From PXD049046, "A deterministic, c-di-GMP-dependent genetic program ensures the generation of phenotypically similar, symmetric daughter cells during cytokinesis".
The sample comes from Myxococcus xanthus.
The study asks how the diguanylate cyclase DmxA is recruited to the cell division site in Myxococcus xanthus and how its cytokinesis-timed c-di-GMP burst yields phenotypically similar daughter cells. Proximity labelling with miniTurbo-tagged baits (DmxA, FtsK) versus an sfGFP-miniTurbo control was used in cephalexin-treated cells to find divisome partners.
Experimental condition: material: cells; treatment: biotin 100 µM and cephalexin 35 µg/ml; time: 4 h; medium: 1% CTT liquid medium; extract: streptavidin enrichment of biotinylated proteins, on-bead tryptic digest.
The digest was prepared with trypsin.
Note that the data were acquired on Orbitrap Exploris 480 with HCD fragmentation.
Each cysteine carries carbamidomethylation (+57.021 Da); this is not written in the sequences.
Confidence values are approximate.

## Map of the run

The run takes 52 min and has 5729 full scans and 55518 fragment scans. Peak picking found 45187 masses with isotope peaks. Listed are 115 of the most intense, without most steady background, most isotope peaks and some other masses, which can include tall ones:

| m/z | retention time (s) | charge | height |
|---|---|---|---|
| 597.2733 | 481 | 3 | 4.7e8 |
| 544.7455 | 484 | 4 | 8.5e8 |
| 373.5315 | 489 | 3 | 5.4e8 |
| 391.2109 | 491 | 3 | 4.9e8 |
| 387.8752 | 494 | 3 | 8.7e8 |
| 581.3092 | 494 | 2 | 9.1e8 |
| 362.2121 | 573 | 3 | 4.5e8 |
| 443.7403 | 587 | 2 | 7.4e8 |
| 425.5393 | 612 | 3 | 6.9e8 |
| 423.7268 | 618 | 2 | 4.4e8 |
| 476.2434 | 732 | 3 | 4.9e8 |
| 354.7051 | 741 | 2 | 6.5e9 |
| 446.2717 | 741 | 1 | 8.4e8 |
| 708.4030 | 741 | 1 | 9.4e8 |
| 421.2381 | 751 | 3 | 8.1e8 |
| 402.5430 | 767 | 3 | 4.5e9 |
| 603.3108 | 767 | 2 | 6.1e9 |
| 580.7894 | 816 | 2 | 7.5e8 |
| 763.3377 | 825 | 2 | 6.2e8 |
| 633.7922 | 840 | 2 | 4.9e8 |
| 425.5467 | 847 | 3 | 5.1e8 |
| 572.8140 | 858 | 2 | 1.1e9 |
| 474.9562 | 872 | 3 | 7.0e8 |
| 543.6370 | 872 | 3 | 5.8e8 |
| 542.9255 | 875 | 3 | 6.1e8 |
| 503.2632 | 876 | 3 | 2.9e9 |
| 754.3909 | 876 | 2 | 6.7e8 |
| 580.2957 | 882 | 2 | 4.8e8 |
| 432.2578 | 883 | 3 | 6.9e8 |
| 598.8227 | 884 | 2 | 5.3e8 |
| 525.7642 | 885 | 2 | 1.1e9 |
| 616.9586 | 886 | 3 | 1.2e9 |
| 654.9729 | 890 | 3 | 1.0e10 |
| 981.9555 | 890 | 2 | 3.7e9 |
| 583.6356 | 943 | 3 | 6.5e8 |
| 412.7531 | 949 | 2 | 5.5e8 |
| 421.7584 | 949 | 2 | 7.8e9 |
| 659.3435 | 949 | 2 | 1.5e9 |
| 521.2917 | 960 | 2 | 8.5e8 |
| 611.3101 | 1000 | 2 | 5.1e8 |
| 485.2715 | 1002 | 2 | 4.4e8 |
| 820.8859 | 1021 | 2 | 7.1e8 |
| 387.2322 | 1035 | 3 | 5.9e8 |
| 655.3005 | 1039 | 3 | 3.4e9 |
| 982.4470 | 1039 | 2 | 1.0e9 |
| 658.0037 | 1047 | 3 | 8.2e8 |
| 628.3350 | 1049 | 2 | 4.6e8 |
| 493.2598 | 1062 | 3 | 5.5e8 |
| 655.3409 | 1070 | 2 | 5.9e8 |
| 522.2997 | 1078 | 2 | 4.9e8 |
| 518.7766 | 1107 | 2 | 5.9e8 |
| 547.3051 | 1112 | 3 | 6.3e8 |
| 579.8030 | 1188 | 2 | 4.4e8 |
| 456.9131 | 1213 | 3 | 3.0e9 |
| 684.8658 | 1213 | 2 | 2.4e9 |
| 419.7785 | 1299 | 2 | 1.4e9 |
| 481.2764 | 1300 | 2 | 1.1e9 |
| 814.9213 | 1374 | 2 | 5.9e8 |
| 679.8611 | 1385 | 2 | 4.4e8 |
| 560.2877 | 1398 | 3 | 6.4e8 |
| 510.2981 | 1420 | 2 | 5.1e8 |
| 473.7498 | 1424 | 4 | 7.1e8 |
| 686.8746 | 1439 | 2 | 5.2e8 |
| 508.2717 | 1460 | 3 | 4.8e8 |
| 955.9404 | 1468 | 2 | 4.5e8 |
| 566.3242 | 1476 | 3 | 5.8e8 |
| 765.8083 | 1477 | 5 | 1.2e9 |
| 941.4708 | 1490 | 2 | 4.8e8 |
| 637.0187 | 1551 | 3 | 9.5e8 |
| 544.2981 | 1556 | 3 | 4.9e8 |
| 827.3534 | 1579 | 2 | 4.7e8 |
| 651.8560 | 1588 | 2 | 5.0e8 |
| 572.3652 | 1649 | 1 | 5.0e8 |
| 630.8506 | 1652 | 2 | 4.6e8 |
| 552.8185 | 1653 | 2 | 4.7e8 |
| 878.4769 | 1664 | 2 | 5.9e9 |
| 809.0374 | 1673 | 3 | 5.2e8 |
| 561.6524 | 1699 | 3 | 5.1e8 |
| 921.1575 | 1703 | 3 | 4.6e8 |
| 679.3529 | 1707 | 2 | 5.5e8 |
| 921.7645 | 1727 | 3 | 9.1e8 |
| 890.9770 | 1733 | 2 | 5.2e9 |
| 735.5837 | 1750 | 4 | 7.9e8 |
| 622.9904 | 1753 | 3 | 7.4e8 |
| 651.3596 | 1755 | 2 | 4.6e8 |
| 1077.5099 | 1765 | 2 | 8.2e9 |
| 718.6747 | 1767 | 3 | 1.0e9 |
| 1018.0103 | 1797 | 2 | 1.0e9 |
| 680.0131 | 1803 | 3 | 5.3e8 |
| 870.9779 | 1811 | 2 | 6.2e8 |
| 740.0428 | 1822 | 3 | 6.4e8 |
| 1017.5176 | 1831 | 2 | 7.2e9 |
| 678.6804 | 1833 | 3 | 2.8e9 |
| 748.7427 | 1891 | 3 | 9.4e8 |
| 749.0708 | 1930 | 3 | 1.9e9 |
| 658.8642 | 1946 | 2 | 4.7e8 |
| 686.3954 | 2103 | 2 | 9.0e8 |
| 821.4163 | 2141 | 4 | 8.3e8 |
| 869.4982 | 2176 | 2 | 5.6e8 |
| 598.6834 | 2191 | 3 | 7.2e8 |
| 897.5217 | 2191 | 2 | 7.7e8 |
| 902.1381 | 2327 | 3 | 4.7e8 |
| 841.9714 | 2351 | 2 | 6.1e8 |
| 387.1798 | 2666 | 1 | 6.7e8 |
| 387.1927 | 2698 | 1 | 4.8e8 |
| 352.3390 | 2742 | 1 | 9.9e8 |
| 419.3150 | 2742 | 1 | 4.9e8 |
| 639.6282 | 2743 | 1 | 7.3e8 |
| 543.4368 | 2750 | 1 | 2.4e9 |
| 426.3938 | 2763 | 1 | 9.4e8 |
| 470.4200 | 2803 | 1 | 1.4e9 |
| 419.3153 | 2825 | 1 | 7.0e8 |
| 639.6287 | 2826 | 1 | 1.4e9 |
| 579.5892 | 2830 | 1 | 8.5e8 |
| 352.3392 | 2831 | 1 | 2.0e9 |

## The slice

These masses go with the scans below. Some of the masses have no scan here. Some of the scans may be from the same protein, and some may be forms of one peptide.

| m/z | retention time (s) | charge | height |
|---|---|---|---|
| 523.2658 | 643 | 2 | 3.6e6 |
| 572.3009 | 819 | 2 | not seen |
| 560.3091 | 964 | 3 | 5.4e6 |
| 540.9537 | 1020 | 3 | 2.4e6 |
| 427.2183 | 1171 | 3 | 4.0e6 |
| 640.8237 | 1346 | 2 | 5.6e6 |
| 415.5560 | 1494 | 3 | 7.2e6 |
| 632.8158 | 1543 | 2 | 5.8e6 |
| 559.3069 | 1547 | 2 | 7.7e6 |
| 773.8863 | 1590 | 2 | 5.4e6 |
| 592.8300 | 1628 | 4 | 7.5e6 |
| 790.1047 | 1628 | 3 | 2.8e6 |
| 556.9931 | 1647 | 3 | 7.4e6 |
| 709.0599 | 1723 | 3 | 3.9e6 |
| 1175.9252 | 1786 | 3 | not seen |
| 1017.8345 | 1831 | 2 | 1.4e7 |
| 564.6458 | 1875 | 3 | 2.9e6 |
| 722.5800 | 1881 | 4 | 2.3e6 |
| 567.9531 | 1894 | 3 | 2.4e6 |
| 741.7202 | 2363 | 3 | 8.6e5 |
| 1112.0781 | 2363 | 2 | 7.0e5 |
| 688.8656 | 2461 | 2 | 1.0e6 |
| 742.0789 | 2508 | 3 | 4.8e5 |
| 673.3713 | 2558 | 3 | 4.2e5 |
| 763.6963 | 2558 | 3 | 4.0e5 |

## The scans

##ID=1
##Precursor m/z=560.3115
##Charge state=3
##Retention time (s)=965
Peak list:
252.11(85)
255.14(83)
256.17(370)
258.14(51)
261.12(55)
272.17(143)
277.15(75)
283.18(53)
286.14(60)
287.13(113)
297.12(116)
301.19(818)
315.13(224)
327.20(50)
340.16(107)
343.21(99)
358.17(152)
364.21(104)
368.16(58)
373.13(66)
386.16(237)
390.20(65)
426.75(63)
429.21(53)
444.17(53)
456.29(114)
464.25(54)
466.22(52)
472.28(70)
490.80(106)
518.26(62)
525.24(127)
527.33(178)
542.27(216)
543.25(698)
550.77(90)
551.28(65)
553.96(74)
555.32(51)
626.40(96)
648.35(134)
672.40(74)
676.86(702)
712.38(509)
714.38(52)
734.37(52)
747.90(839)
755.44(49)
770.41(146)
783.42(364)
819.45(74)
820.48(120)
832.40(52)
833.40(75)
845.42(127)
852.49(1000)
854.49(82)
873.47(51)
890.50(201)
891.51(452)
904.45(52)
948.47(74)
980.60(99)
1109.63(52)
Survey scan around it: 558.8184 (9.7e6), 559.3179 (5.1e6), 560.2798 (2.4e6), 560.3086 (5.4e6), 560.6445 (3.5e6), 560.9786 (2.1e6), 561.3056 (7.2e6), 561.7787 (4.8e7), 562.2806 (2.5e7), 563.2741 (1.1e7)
Interpretation: LAAAGGEEKPEVALAPR
Certainty: 99%
Fragment annotation: 255.14 (y2-17) | 256.17 (b3) | 258.14 (int. EK) | 272.17 (y2) | 315.13 (int. AGGE) | 327.20 (b4) | 343.21 (y3) | 373.13 (int. GGEE) | 426.75 (y8(2+)) | 456.29 (y4) | 490.80 (y9(2+)) | 518.26 (b11-18(2+)) | 527.33 (y5) | 555.32 (y10(2+)) | 626.40 (y6) | 648.35 (y12(2+)) | 676.86 (y13(2+)) | 712.38 (y14(2+)) | 747.90 (y15(2+)) | 755.44 (y7) | 783.42 (y16(2+)) | 852.49 (y8) | 980.60 (y9) | 1109.63 (y10)

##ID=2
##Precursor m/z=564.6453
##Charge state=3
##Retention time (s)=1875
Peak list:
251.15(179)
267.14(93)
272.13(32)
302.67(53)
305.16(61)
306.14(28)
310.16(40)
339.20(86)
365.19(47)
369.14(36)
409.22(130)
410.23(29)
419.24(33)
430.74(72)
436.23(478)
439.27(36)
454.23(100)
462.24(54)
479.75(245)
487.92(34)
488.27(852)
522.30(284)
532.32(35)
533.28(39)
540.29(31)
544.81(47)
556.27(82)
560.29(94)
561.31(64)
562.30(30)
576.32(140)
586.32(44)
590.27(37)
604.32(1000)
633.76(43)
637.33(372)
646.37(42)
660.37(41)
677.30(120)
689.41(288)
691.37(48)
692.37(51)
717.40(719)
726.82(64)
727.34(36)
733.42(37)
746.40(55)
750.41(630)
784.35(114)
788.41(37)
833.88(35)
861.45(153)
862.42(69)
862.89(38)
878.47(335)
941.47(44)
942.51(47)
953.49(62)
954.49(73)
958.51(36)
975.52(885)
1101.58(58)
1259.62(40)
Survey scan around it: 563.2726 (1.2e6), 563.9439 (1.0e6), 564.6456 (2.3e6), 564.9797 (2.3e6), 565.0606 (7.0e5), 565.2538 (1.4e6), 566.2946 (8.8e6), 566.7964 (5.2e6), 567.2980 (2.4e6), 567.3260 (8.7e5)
Interpretation: HLGGAPALPQLDLSFR
Certainty: 99%
Fragment annotation: 251.15 (b2) | 267.14 (b6(2+)) | 302.67 (b7(2+)) | 305.16 (y2-17) | 339.20 (int. LPQ) | 409.22 (y3) | 430.74 (y7-18(2+)) | 436.23 (b5) | 454.23 (int. PQLD) | 479.75 (y8-17(2+)) | 488.27 (y8(2+)) | 522.30 (y4) | 544.81 (y9(2+)) | 576.32 (a7) | 604.32 (b7) | 637.33 (y5) | 689.41 (a8) | 717.40 (b8) | 750.41 (y6) | 861.45 (y7-17) | 878.47 (y7) | 942.51 (b10) | 975.52 (y8)

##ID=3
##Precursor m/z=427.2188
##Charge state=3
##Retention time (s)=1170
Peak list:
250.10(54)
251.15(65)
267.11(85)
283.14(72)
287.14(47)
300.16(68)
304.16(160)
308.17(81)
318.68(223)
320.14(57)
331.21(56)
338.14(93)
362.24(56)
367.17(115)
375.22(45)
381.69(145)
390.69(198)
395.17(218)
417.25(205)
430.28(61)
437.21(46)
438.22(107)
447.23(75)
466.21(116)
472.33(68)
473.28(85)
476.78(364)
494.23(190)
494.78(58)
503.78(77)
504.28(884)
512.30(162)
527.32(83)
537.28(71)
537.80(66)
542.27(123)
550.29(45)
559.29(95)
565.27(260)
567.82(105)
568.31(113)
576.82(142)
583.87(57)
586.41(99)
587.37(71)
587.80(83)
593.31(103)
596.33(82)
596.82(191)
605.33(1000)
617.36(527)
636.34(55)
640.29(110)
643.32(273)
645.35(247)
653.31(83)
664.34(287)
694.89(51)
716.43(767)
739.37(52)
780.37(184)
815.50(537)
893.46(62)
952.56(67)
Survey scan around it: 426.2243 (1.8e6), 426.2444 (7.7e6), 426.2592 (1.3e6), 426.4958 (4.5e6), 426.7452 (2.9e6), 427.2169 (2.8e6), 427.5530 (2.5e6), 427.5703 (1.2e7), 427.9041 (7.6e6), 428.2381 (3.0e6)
Interpretation: SGELLHTGFYR
Certainty: 99%
Fragment annotation: 381.69 (y6-18(2+)) | 390.69 (y6(2+)) | 447.23 (y7(2+)) | 503.78 (y8(2+)) | 542.27 (y4) | 559.29 (y9-18(2+)) | 587.80 (y10-18(2+)) | 596.82 (y10(2+)) | 643.32 (y5) | 780.37 (y6) | 893.46 (y7)
Probable second peptide in the scan: AGEAHVVLSLER, 3+, precursor 427.57. Ions: 304.16 (y2) | 417.25 (y3) | 504.28 (y4) | 565.27 (b6) | 617.36 (y5) | 664.34 (b7) | 716.43 (y6) | 815.50 (y7) | 952.56 (y8)

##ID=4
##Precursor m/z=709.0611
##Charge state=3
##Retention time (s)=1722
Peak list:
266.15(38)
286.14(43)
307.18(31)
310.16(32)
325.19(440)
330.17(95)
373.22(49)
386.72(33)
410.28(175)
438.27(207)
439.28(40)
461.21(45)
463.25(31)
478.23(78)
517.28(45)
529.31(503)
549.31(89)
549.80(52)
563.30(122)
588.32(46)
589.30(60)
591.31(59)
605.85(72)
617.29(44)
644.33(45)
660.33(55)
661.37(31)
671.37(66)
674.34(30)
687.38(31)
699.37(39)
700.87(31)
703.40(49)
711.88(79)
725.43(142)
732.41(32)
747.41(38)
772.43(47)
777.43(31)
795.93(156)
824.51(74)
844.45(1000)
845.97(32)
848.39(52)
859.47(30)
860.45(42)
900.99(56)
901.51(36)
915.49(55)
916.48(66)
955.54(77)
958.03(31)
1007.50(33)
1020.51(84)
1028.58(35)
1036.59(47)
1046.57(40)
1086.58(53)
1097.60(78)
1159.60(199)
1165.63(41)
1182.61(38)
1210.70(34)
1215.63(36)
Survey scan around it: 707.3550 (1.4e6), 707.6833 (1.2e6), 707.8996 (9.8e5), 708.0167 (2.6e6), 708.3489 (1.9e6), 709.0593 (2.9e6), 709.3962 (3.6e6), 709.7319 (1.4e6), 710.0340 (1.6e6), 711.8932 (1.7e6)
Interpretation: LPNLPPAPDLPLDKDPGSLR
Certainty: 99%
Fragment annotation: 266.15 (int. PPA) | 307.18 (b3-18) | 325.19 (b3) | 386.72 (y7(2+)) | 410.28 (a4) | 438.27 (b4) | 478.23 (int. PPAPD) | 529.31 (y5) | 549.31 (y10(2+)) | 591.31 (int. PPAPDL) | 605.85 (y11(2+)) | 644.33 (y6) | 671.37 (y19(3+)) | 711.88 (y13(2+)) | 732.41 (b14-18(2+)) | 747.41 (y14(2+)) | 772.43 (y7) | 795.93 (y15(2+)) | 844.45 (y16(2+)) | 900.99 (y17(2+)) | 915.49 (b9) | 958.03 (y18(2+)) | 1028.58 (b10) | 1097.60 (y10) | 1210.70 (y11)

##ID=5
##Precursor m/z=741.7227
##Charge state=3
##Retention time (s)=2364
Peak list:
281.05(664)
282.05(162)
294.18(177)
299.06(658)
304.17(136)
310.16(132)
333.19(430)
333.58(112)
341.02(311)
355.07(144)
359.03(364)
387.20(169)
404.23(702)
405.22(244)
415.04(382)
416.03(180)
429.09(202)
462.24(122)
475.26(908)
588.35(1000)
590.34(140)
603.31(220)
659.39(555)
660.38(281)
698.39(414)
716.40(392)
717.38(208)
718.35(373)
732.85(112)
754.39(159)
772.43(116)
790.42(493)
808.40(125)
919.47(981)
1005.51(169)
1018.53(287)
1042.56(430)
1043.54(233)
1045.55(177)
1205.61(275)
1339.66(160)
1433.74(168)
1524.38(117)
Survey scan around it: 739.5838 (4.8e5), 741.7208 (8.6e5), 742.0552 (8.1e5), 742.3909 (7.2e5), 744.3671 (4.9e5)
Interpretation: VFGTPTLPATGYVEMALAAGTR
Certainty: 99%
Fragment annotation: 304.17 (b3) | 333.19 (y3) | 387.20 (b4-18) | 404.23 (y4) | 405.22 (b4) | 475.26 (y5) | 588.35 (y6) | 603.31 (b6) | 659.39 (y7) | 698.39 (b7-18) | 716.40 (b7) | 754.39 (y15(2+)) | 772.43 (y8-18) | 790.42 (y8) | 919.47 (y9) | 1018.53 (y10) | 1042.56 (b11) | 1205.61 (b12) | 1339.66 (y13) | 1433.74 (b14)

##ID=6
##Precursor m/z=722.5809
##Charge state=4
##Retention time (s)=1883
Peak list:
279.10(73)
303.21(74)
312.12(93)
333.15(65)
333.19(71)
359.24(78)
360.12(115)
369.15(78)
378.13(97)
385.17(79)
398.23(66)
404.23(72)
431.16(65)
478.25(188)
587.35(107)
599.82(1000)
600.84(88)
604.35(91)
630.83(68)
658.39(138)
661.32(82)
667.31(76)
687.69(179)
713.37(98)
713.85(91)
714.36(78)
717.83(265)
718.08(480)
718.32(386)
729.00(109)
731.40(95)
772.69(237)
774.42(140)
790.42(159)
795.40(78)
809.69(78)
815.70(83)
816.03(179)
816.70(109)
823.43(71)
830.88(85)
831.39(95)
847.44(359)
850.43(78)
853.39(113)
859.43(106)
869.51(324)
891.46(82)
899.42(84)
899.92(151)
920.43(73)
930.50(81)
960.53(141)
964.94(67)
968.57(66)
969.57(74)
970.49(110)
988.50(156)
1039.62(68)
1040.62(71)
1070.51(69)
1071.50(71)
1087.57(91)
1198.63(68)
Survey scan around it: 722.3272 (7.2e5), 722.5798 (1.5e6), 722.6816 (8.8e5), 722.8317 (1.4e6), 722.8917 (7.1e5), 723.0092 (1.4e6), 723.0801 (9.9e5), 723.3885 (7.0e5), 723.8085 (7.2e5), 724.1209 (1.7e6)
Interpretation: QAELEMNAAMHAYNEIDCHALDLAR isolated at M+1
Certainty: 95%
Fragment annotation: 312.12 (b3-17) | 359.24 (y3) | 398.23 (y7(2+)) | 478.25 (y8(2+)) | 587.35 (y5) | 658.39 (y6) | 667.31 (y17(3+)) | 713.85 (y12(2+)) | 717.83 (parent-18(4+)) | 718.08 (parent-17(4+)) | 718.32 (parent-17(4+) 13C) | 729.00 (y19(3+)) | 772.69 (y20(3+)) | 815.70 (y21(3+)) | 816.03 (y21(3+) 13C) | 830.88 (y14(2+)) | 831.39 (y14(2+) 13C) | 853.39 (y22(3+)) | 899.42 (y15(2+)) | 964.94 (y16(2+)) | 1070.51 (y9)

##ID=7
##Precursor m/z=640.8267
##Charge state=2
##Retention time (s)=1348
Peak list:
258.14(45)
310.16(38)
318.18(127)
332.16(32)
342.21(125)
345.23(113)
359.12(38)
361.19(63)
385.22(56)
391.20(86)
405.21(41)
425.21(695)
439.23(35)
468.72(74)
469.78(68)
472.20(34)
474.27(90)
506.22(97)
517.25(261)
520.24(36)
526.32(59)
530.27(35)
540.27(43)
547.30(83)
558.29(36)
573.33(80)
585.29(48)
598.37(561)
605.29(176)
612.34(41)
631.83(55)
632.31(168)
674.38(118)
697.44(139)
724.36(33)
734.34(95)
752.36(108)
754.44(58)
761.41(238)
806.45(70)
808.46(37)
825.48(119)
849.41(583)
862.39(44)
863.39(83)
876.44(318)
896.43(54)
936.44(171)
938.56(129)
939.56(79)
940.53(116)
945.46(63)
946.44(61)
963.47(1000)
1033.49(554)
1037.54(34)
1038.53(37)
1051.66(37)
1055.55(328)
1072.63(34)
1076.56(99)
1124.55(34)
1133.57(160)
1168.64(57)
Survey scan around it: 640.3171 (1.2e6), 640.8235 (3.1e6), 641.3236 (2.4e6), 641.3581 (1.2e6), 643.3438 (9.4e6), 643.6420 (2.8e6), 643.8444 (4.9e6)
Interpretation: FVPSPFVDSER isolated at M+1
Certainty: 90%
Fragment annotation: 332.16 (int. SPF) | 391.20 (y3) | 425.21 (y7(2+)) | 468.72 (y8(2+)) | 506.22 (y4) | 517.25 (y9(2+)) | 605.29 (y5) | 734.34 (y6-18) | 752.36 (y6) | 849.41 (y7) | 936.44 (y8) | 1033.49 (y9)

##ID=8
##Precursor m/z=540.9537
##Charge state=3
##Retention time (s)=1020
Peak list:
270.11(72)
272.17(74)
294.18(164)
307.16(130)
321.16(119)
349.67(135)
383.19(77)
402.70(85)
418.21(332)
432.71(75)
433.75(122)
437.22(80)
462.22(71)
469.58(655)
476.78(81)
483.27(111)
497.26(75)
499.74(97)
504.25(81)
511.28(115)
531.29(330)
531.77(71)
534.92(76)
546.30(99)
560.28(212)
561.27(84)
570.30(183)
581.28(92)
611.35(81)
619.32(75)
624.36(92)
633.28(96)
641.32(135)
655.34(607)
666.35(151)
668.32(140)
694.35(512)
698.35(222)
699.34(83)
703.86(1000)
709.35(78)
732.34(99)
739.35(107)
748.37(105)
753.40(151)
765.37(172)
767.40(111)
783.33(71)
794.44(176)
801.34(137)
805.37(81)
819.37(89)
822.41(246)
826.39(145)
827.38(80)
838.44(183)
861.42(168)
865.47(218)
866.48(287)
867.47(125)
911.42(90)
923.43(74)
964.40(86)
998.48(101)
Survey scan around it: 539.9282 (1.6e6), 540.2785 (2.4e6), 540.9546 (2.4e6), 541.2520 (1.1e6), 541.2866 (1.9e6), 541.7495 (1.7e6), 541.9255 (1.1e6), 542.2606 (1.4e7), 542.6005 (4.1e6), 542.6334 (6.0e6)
Interpretation: TLPPTLHYQSPNPR
Certainty: 99%
Fragment annotation: 272.17 (y2) | 294.18 (b3-18) | 469.58 (y12(3+)) | 483.27 (y4) | 499.74 (y8(2+)) | 546.30 (int. PPTLH) | 561.27 (b10-17(2+)) | 570.30 (y5) | 655.34 (y11(2+)) | 698.35 (y6) | 703.86 (y12(2+)) | 861.42 (y7) | 998.48 (y8)
Probable second peptide in the scan: GSLQYLGEGR, 2+, precursor 540.28. Ions: 418.21 (y4) | 531.29 (y5) | 694.35 (y6) | 822.41 (y7)

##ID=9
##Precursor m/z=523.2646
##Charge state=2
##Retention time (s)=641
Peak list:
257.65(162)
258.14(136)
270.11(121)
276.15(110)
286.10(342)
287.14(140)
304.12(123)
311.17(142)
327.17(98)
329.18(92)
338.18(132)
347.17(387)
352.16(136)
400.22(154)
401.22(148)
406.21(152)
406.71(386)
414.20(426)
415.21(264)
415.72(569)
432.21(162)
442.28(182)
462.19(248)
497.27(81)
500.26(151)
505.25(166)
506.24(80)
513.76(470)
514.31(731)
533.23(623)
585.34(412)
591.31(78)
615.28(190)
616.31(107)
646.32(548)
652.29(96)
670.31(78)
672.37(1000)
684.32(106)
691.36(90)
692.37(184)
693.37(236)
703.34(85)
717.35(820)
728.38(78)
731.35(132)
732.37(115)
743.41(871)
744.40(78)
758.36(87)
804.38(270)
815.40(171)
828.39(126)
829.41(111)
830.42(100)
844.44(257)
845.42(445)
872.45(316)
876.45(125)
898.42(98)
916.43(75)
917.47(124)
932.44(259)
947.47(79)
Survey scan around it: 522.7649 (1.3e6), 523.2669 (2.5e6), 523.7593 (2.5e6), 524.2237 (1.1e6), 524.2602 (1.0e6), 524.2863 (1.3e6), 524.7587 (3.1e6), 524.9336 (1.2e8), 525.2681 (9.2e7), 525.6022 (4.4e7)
Interpretation: LSQALADGDR
Certainty: 99%
Fragment annotation: 287.14 (int. SQA) | 311.17 (b3-18) | 329.18 (b3) | 347.17 (y3) | 400.22 (b4) | 414.20 (y8-18(2+)) | 462.19 (y4) | 533.23 (y5) | 646.32 (y6) | 717.35 (y7) | 828.39 (y8-17) | 845.42 (y8) | 932.44 (y9)

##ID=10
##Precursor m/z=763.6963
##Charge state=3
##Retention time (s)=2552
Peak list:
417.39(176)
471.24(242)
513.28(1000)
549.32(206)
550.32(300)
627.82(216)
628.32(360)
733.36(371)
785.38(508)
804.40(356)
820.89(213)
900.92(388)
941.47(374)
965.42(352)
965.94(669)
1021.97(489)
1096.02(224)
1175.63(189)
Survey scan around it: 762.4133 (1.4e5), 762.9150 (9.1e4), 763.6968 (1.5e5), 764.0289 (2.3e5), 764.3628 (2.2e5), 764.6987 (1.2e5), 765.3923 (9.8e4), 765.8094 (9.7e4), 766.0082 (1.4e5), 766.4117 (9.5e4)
Interpretation: VFLECAWEALEHAGYPPSGR
Certainty: 99%
Fragment annotation: 471.24 (y9(2+)) | 513.28 (y5) | 627.82 (y12(2+)) | 733.36 (y7) | 785.38 (y14(2+)) | 804.40 (y8) | 820.89 (y15(2+)) | 900.92 (y16(2+)) | 941.47 (y9) | 965.42 (y17(2+)) | 1021.97 (y18(2+))

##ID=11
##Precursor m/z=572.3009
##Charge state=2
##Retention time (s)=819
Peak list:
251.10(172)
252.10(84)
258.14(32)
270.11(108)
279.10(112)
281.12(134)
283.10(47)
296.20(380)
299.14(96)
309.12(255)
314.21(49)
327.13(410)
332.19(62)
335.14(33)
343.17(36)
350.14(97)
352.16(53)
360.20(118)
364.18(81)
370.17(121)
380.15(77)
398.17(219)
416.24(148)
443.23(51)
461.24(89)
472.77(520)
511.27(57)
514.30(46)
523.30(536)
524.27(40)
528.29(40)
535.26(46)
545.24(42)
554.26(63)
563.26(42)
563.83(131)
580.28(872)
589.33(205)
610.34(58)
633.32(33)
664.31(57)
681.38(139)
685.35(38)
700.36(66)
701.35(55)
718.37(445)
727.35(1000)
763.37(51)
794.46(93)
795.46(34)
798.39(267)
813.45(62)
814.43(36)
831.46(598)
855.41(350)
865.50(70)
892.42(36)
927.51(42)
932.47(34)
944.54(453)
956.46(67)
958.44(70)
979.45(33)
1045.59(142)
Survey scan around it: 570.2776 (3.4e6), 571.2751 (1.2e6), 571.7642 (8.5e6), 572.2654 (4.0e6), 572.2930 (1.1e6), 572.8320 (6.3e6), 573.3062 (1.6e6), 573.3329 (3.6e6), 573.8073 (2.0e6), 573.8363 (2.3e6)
Interpretation: DYALAVQHAR
Certainty: 90%
Fragment annotation: 251.10 (a2) | 279.10 (b2) | 350.14 (b3) | 511.27 (y4) | 610.34 (y5) | 633.32 (b6) | 681.38 (y6) | 794.46 (y7) | 865.50 (y8)
Probable second peptide in the scan: EGTGAFGYNAR, 2+, precursor 571.76. Ions: 360.20 (y3) | 580.28 (y5) | 727.35 (y6) | 798.39 (y7) | 855.41 (y8) | 956.46 (y9)

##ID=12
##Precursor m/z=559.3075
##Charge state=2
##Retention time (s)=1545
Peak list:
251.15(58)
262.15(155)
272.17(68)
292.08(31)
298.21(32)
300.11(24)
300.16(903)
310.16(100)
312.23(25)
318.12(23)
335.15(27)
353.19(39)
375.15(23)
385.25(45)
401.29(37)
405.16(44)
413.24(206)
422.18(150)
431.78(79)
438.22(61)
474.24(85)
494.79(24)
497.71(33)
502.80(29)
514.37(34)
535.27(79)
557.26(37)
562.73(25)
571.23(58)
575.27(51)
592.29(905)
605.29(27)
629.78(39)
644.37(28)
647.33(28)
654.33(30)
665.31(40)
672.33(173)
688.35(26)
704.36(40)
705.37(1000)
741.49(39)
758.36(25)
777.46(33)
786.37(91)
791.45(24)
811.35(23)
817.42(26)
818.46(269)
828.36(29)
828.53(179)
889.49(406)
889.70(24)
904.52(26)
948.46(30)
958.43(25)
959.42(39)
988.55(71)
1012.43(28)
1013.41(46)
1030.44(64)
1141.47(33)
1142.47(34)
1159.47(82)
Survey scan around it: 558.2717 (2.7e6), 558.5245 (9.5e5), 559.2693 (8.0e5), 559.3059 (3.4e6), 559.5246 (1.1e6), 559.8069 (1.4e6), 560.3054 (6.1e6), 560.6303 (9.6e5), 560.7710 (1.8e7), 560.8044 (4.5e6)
Interpretation: DIAIIGLSCR
Certainty: 99%
Fragment annotation: 298.21 (int. IAI) | 300.16 (b3) | 318.12 (y2-17) | 335.15 (y2) | 353.19 (y6(2+)) | 385.25 (a4) | 405.16 (y3-17) | 413.24 (b4) | 422.18 (y3) | 535.27 (y4) | 592.29 (y5) | 688.35 (y6-17) | 705.37 (y6) | 818.46 (y7) | 889.49 (y8)
Probable second peptide in the scan: HLLKDLGINPTPDSR, 3+, precursor 559.31. Ions: 251.15 (b2) | 262.15 (y2) | 575.27 (y5) | 672.33 (y6) | 777.46 (b7) | 786.37 (y7)

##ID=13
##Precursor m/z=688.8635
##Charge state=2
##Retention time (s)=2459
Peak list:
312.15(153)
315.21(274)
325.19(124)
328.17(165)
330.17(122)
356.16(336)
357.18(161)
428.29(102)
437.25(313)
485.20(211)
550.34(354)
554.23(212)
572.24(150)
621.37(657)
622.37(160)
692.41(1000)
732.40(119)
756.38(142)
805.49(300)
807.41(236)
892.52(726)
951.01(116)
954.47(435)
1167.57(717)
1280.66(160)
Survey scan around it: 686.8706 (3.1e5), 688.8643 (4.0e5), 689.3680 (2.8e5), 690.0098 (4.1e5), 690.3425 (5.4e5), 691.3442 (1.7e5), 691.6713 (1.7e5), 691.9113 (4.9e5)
Interpretation: (pyro)-QMLESLAALYVR
Certainty: 99%
Fragment annotation: 312.15 (int. LES-18) | 328.17 (a3) | 330.17 (int. LES) | 356.16 (b3) | 437.25 (y3) | 485.20 (b4) | 550.34 (y4) | 554.23 (b5-18) | 572.24 (b5) | 621.37 (y5) | 692.41 (y6) | 805.49 (y7) | 892.52 (y8)

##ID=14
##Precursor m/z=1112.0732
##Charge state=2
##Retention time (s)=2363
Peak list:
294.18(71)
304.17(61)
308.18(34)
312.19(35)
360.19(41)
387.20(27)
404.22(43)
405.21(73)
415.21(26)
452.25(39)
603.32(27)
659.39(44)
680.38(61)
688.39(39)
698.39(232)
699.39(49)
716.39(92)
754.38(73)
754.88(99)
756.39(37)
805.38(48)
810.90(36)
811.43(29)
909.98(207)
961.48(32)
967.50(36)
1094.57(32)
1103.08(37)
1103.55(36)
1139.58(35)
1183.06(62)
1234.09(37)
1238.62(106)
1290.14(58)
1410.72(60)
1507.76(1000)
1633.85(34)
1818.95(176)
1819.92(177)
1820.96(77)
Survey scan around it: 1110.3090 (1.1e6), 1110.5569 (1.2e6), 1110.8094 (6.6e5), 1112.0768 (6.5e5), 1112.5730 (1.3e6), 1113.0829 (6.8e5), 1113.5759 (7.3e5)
The same neutral mass as scan 5, at another charge and at about the same time. Recurring here: that scan's b3, b4, b6, b7, y4, y7 and y15(2+).
Interpretation: VFGTPTLPATGYVEMALAAGTR
Certainty: 90%
Fragment annotation: 294.18 (int. PTL-18) | 304.17 (b3) | 312.19 (int. PTL) | 387.20 (b4-18) | 404.22 (y4) | 405.21 (b4) | 603.32 (b6) | 659.39 (y7) | 698.39 (b7-18) | 716.39 (b7) | 754.38 (y15(2+)) | 754.88 (y15(2+) 13C) | 909.98 (y18(2+)) | 1103.08 (parent-18(2+)) | 1238.62 (y12) | 1410.72 (y14) | 1507.76 (y15) | 1818.95 (y18) | 1819.92 (b18)

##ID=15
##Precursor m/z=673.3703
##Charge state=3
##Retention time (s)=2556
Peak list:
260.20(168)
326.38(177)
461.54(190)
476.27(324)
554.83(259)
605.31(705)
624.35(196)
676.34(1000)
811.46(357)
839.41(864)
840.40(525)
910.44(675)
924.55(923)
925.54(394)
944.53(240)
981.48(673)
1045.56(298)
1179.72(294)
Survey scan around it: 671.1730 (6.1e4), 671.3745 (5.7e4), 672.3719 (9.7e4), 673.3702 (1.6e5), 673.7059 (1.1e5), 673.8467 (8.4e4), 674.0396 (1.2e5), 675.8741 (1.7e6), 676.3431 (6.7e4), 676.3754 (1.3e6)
Interpretation: KLTEPELLLAAYAEVMAR
Certainty: 90%
Fragment annotation: 476.27 (y4) | 554.83 (b10(2+)) | 605.31 (y5) | 676.34 (y6) | 811.46 (b7) | 839.41 (y7) | 910.44 (y8) | 924.55 (b8) | 981.48 (y9) | 1179.72 (b11)

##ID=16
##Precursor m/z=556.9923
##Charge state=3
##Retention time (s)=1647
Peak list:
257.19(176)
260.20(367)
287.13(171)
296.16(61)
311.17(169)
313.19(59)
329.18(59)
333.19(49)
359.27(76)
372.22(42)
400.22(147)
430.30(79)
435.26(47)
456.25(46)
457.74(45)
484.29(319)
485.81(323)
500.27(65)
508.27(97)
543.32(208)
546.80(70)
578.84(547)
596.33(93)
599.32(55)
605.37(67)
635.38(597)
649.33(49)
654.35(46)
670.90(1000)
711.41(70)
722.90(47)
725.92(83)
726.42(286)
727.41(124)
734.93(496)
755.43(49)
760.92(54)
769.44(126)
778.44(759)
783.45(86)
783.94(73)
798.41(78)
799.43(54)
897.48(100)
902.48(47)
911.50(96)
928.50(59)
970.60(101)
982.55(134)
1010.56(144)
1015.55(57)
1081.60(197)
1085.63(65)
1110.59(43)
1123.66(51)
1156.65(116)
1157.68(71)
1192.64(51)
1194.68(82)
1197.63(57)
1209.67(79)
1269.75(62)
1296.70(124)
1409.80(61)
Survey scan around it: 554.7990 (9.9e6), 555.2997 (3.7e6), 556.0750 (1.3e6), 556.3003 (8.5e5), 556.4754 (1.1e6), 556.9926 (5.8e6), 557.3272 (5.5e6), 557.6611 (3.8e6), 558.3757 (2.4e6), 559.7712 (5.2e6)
Against scan 9, this peptide measures about 623.44 Da heavier. Recurring here: scan 9's b3 and b4. Moved by the same mass: that scan's y3 to 970.60 (y9 here), y4 to 1085.63 (y10 here), y6 to 1269.75 (y12 here).
Interpretation: LSQALADGDRVLAVIK
Certainty: 99%
Fragment annotation: 260.20 (y2) | 287.13 (int. SQA) | 311.17 (b3-18) | 313.19 (int. QAL) | 329.18 (b3) | 359.27 (y3) | 372.22 (a4) | 400.22 (b4) | 430.30 (y4) | 484.29 (int. DRVL) | 485.81 (y9(2+)) | 543.32 (y10(2+)) | 578.84 (y11(2+)) | 635.38 (y12(2+)) | 670.90 (y13(2+)) | 725.92 (y14-18(2+)) | 726.42 (y14-17(2+)) | 734.93 (y14(2+)) | 769.44 (y15-18(2+)) | 778.44 (y15(2+)) | 970.60 (y9) | 1085.63 (y10) | 1269.75 (y12)

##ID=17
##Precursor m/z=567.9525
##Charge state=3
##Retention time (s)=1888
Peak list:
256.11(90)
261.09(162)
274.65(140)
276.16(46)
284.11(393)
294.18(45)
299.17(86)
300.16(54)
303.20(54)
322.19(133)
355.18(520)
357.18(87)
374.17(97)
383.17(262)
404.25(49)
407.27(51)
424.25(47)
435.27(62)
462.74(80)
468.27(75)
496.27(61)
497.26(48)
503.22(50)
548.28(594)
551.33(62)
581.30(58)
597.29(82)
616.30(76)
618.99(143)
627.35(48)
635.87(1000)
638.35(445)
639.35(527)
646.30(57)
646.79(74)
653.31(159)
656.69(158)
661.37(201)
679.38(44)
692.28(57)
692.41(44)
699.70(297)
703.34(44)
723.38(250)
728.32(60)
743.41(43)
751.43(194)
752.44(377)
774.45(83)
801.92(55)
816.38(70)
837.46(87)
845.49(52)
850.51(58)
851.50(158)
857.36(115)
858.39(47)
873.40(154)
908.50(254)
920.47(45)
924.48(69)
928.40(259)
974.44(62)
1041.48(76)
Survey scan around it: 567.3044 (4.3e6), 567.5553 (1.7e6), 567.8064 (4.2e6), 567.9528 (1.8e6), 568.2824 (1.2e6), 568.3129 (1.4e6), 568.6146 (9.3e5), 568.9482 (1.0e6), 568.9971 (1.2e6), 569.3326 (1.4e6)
Interpretation: AAHSVMMEAILPEFR
Certainty: 99%
Fragment annotation: 274.65 (y4(2+)) | 322.19 (y2) | 548.28 (y4) | 597.29 (b6) | 661.37 (y5) | 728.32 (b7) | 774.45 (y6) | 845.49 (y7) | 857.36 (b8) | 928.40 (b9) | 1041.48 (b10)
Probable second peptide in the scan: MEIIELTGYTFEEK, 3+, precursor 568.28. Ions: 261.09 (b2) | 276.16 (y2) | 374.17 (b3) | 616.30 (b5) | 653.31 (y5) | 816.38 (y6) | 873.40 (y7)

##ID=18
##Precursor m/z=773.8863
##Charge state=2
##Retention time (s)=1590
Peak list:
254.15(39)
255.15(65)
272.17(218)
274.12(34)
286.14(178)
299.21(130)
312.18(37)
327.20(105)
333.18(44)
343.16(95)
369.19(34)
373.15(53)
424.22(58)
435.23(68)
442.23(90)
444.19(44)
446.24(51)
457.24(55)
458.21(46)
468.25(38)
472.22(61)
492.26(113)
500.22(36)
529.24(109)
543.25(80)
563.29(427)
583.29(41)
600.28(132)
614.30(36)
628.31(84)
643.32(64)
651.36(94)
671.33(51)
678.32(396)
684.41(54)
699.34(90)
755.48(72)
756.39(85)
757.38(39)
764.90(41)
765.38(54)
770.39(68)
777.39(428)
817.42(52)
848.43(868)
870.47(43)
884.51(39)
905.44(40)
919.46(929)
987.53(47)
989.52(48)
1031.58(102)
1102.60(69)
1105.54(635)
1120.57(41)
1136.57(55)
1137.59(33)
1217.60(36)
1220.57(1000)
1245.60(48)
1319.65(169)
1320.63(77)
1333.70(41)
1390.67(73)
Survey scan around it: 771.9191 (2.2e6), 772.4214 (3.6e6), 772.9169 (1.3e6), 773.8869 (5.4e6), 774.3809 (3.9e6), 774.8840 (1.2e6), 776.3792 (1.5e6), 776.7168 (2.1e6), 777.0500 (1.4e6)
Interpretation: GVAVDWAAVDAGYPR
Certainty: 99%
Fragment annotation: 255.15 (y2-17) | 272.17 (y2) | 286.14 (int. AVD) | 299.21 (a4) | 327.20 (b4) | 343.16 (int. VDAG) | 373.15 (int. DWA) | 424.22 (b5-18) | 435.23 (y3) | 442.23 (b5) | 444.19 (int. DWAA) | 472.22 (int. AVDW) | 492.26 (y4) | 563.29 (y5) | 628.31 (b6) | 678.32 (y6) | 699.34 (b7) | 765.38 (parent-17(2+)) | 770.39 (b8) | 777.39 (y7) | 848.43 (y8) | 919.46 (y9) | 1105.54 (y10) | 1220.57 (y11) | 1319.65 (y12) | 1390.67 (y13)

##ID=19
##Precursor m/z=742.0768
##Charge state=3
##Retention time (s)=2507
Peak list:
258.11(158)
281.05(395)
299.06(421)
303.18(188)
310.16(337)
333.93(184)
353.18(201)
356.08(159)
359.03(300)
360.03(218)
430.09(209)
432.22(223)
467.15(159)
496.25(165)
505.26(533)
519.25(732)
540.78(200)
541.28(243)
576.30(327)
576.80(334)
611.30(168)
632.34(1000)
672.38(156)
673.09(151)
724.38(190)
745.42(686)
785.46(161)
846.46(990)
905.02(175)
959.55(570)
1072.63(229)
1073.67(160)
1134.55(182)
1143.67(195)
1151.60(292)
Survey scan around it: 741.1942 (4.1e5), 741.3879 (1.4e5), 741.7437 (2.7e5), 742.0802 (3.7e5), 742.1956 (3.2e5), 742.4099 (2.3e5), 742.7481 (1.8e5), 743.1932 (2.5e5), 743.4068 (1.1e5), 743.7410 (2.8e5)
Interpretation: EQLVANK(bio)AALLTLLSEQR isolated at M+1
Certainty: 90%
Fragment annotation: 258.11 (b2) | 303.18 (y2) | 353.18 (b3-18) | 432.22 (y3) | 496.25 (b7-18(2+)) | 505.26 (b7(2+)) | 519.25 (y4) | 540.78 (b8(2+)) | 541.28 (b8(2+) 13C) | 576.30 (b9(2+)) | 576.80 (b9(2+) 13C) | 632.34 (y5) | 745.42 (y6) | 846.46 (y7) | 959.55 (y8) | 1072.63 (y9) | 1134.55 (b9-17) | 1143.67 (y10) | 1151.60 (b9)

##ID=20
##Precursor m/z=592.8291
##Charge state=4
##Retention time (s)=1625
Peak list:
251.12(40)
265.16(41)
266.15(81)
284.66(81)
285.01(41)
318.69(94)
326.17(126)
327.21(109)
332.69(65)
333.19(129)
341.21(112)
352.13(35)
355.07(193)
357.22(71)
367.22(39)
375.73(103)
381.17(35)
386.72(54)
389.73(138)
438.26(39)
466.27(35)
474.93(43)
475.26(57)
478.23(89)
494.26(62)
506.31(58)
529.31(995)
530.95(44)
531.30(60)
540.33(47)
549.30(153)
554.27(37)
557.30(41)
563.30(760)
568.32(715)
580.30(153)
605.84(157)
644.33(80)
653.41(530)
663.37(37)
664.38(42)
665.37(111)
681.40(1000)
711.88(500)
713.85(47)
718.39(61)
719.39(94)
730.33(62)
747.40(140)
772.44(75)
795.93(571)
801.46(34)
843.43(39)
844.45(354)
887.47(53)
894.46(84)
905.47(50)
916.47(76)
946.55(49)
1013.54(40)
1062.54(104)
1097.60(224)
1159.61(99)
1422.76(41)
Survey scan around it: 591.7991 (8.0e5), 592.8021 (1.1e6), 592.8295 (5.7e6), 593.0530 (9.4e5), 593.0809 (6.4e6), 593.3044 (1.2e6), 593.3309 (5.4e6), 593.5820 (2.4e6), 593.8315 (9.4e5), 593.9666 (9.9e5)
Compared with scan 4, this peptide measures about 243.13 Da heavier. Recurring here: scan 4's y7(2+), y10, y10(2+), y11(2+), y13(2+), y14(2+), y15(2+) and y16(2+). Moved by the same mass: that scan's b3 to 568.32 (b5 here), b4 to 681.40 (b6 here).
Interpretation: SRLPNLPPAPDLPLDKDPGSLR
Certainty: 99%
Fragment annotation: 265.16 (y5(2+)) | 266.15 (int. PPA) | 284.66 (b5(2+)) | 326.17 (int. PDL) | 332.69 (b6-17(2+)) | 341.21 (b6(2+)) | 357.22 (b3) | 386.72 (y7(2+)) | 389.73 (b7(2+)) | 438.26 (b8(2+)) | 474.93 (y13(3+)) | 475.26 (y13(3+) 13C) | 478.23 (int. PPAPD) | 494.26 (int. PAPDL) | 529.31 (y5) | 530.95 (y15(3+)) | 540.33 (a5) | 549.30 (y10(2+)) | 563.30 (y16(3+)) | 568.32 (b5) | 605.84 (y11(2+)) | 644.33 (y6) | 653.41 (a6) | 664.38 (b6-17) | 681.40 (b6) | 711.88 (y13(2+)) | 747.40 (y14(2+)) | 772.44 (y7) | 795.93 (y15(2+)) | 844.45 (y16(2+)) | 946.55 (b9) | 1097.60 (y10) | 1422.76 (y13)

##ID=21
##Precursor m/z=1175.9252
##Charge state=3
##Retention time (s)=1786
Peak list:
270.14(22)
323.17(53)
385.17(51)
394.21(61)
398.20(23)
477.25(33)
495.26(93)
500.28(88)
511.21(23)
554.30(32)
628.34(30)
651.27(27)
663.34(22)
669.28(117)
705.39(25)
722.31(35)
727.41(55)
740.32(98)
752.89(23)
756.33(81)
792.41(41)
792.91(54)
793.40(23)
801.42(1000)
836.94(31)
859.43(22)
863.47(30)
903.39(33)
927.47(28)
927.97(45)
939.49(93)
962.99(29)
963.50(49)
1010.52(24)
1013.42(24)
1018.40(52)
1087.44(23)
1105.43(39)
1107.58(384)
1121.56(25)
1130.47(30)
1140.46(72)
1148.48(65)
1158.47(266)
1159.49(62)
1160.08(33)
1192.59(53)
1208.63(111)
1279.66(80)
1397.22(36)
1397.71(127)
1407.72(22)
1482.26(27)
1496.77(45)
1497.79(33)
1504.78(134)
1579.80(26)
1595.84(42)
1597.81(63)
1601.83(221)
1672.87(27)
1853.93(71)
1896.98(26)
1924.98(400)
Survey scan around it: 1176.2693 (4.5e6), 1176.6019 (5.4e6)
Interpretation: AGLSSFGIGGTNVHVVVEEAPPQATPAPDVQPLDR
Certainty: 90%
Fragment annotation: 270.14 (int. ATP) | 323.17 (int. PPQ) | 394.21 (int. APPQ) | 398.20 (b5-18) | 495.26 (int. PPQAT) | 500.28 (y4) | 628.34 (y5) | 727.41 (y6) | 752.89 (y14(2+)) | 792.41 (y15-18(2+)) | 792.91 (y15-18(2+) 13C) | 801.42 (y15(2+)) | 836.94 (y16(2+)) | 927.47 (b19(2+)) | 927.97 (b19(2+) 13C) | 939.49 (y8) | 962.99 (b20(2+)) | 1010.52 (y9) | 1107.58 (y10) | 1208.63 (y11) | 1279.66 (y12) | 1397.22 (y27(2+)) | 1397.71 (b15) | 1407.72 (y13) | 1482.26 (y29(2+)) | 1504.78 (y14) | 1595.84 (b17) | 1601.83 (y15) | 1672.87 (y16) | 1853.93 (b19) | 1896.98 (a20) | 1924.98 (b20)

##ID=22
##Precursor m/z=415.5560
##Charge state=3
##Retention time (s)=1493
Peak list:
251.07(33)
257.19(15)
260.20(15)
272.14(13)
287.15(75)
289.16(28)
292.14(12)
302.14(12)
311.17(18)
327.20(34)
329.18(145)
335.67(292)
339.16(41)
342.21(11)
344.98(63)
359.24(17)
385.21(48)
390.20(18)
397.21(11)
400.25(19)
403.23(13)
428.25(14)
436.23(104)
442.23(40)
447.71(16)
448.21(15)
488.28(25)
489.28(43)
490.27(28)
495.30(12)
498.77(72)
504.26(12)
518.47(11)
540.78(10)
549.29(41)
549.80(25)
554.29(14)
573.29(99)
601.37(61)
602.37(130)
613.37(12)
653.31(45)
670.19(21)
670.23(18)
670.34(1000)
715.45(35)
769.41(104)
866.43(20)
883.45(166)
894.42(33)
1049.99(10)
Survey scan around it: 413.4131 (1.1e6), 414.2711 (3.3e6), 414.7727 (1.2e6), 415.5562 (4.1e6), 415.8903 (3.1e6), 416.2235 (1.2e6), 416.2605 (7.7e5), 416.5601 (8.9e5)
Interpretation: FTLNVPHFNR
Certainty: 99%
Fragment annotation: 272.14 (y2-17) | 287.15 (y4(2+)) | 289.16 (y2) | 311.17 (int. NVP) | 327.20 (int. LNV) | 329.18 (int. TLN) | 335.67 (y5(2+)) | 385.21 (y6(2+)) | 436.23 (y3) | 442.23 (y7(2+)) | 498.77 (y8(2+)) | 540.78 (y9-17(2+)) | 549.29 (y9(2+)) | 573.29 (y4) | 653.31 (y5-17) | 670.34 (y5) | 769.41 (y6) | 866.43 (y7-17) | 883.45 (y7)

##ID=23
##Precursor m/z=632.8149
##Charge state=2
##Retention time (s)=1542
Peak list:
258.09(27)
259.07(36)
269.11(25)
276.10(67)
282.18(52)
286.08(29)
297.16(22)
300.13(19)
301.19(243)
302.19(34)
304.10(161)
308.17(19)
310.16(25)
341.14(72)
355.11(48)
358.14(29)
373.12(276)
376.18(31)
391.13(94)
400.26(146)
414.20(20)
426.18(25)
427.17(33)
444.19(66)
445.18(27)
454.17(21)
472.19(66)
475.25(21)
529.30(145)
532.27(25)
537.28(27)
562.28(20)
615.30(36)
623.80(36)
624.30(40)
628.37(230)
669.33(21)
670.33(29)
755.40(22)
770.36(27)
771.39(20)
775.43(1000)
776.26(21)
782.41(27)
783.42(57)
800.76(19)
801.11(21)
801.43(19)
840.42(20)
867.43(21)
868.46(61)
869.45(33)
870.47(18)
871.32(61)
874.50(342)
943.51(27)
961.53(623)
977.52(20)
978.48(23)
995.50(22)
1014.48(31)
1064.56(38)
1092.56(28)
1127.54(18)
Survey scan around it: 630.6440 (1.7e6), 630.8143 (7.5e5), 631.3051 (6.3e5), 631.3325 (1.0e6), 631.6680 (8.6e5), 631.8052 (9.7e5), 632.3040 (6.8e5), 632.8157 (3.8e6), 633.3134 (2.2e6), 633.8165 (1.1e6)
Interpretation: DGMSVFVEVGPK
Certainty: 99%
Fragment annotation: 276.10 (a3) | 286.08 (b3-18) | 301.19 (y3) | 304.10 (b3) | 373.12 (b4-18) | 376.18 (int. FVE) | 391.13 (b4) | 400.26 (y4) | 472.19 (b5-18) | 529.30 (y5) | 623.80 (parent-18(2+)) | 624.30 (parent-17(2+)) | 628.37 (y6) | 775.43 (y7) | 874.50 (y8) | 961.53 (y9) | 1092.56 (y10)

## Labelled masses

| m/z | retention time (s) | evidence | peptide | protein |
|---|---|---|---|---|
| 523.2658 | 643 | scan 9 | LSQALADGDR | Non-ribosomal peptide synthase/polyketide synthase (Q1D4E9) |
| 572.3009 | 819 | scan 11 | DYALAVQHAR | Non-ribosomal peptide synthase/polyketide synthase (Q1D4E9) |
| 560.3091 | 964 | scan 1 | LAAAGGEEKPEVALAPR | Non-ribosomal peptide synthase/polyketide synthase (Q1D4E9) |
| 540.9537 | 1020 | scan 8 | TLPPTLHYQSPNPR | Non-ribosomal peptide synthase/polyketide synthase (Q1D4E9) |
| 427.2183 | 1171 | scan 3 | SGELLHTGFYR | Non-ribosomal peptide synthase/polyketide synthase (Q1D4E9) |
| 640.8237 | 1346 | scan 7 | FVPSPFVDSER isolated at M+1 | Non-ribosomal peptide synthetase/polyketide synthase (Q1D5W2) |
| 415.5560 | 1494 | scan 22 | FTLNVPHFNR | Non-ribosomal peptide synthase/polyketide synthase (Q1D4E9) |
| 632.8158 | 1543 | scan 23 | DGMSVFVEVGPK | Non-ribosomal peptide synthase/polyketide synthase (Q1D4E9) |
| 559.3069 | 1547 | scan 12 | DIAIIGLSCR | Non-ribosomal peptide synthase/polyketide synthase (Q1D4E9) |
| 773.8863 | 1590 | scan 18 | GVAVDWAAVDAGYPR | Non-ribosomal peptide synthase/polyketide synthase (Q1D4E9) |
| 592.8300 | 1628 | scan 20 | SRLPNLPPAPDLPLDKDPGSLR | Non-ribosomal peptide synthase/polyketide synthase (Q1D4E9) |
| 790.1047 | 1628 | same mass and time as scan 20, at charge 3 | SRLPNLPPAPDLPLDKDPGSLR | Non-ribosomal peptide synthase/polyketide synthase (Q1D4E9) |
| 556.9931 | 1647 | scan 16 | LSQALADGDRVLAVIK | Non-ribosomal peptide synthase/polyketide synthase (Q1D4E9) |
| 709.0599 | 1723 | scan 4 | LPNLPPAPDLPLDKDPGSLR | Non-ribosomal peptide synthase/polyketide synthase (Q1D4E9) |
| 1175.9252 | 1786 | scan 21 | AGLSSFGIGGTNVHVVVEEAPPQATPAPDVQPLDR | Non-ribosomal peptide synthase/polyketide synthase (Q1D4E9) |
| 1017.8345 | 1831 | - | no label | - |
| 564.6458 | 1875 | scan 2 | HLGGAPALPQLDLSFR | Non-ribosomal peptide synthase/polyketide synthase (Q1D4E9) |
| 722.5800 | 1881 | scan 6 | QAELEMNAAMHAYNEIDCHALDLAR isolated at M+1 | Non-ribosomal peptide synthase/polyketide synthase (Q1D4E9) |
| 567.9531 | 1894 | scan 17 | AAHSVMMEAILPEFR | Non-ribosomal peptide synthase/polyketide synthase (Q1D4E9) |
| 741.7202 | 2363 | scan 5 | VFGTPTLPATGYVEMALAAGTR | Non-ribosomal peptide synthase/polyketide synthase (Q1D4E9) |
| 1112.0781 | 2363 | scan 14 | VFGTPTLPATGYVEMALAAGTR | Non-ribosomal peptide synthase/polyketide synthase (Q1D4E9) |
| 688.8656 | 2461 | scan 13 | (pyro)-QMLESLAALYVR | Non-ribosomal peptide synthase/polyketide synthase (Q1D4E9) |
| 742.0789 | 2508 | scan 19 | EQLVANK(bio)AALLTLLSEQR isolated at M+1 | Non-ribosomal peptide synthase/polyketide synthase (Q1D4E9) |
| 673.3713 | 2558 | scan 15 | KLTEPELLLAAYAEVMAR | Non-ribosomal peptide synthase/polyketide synthase (Q1D4E9) |
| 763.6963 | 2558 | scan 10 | VFLECAWEALEHAGYPPSGR | Non-ribosomal peptide synthase/polyketide synthase (Q1D4E9) |

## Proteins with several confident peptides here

- Scans 1, 2, 3, 4, 5, 6, 8, 9, 10, 11, 12, 13, 14, 15, 16, 17, 18, 19, 20, 21, 22 and 23: 21 peptides of Non-ribosomal peptide synthase/polyketide synthase (MXAN_4299, Q1D4E9). These scans cover residues 39-56, 91-115, 229-254, 267-288, 315-332, 339-348, 535-545, 1126-1142, 1153-1162, 1240-1259, 1395-1410, 1516-1529, 1555-1589, 1872-1886, 1940-1951, 1982-2008 and 2079-2100 of its 2973 residues.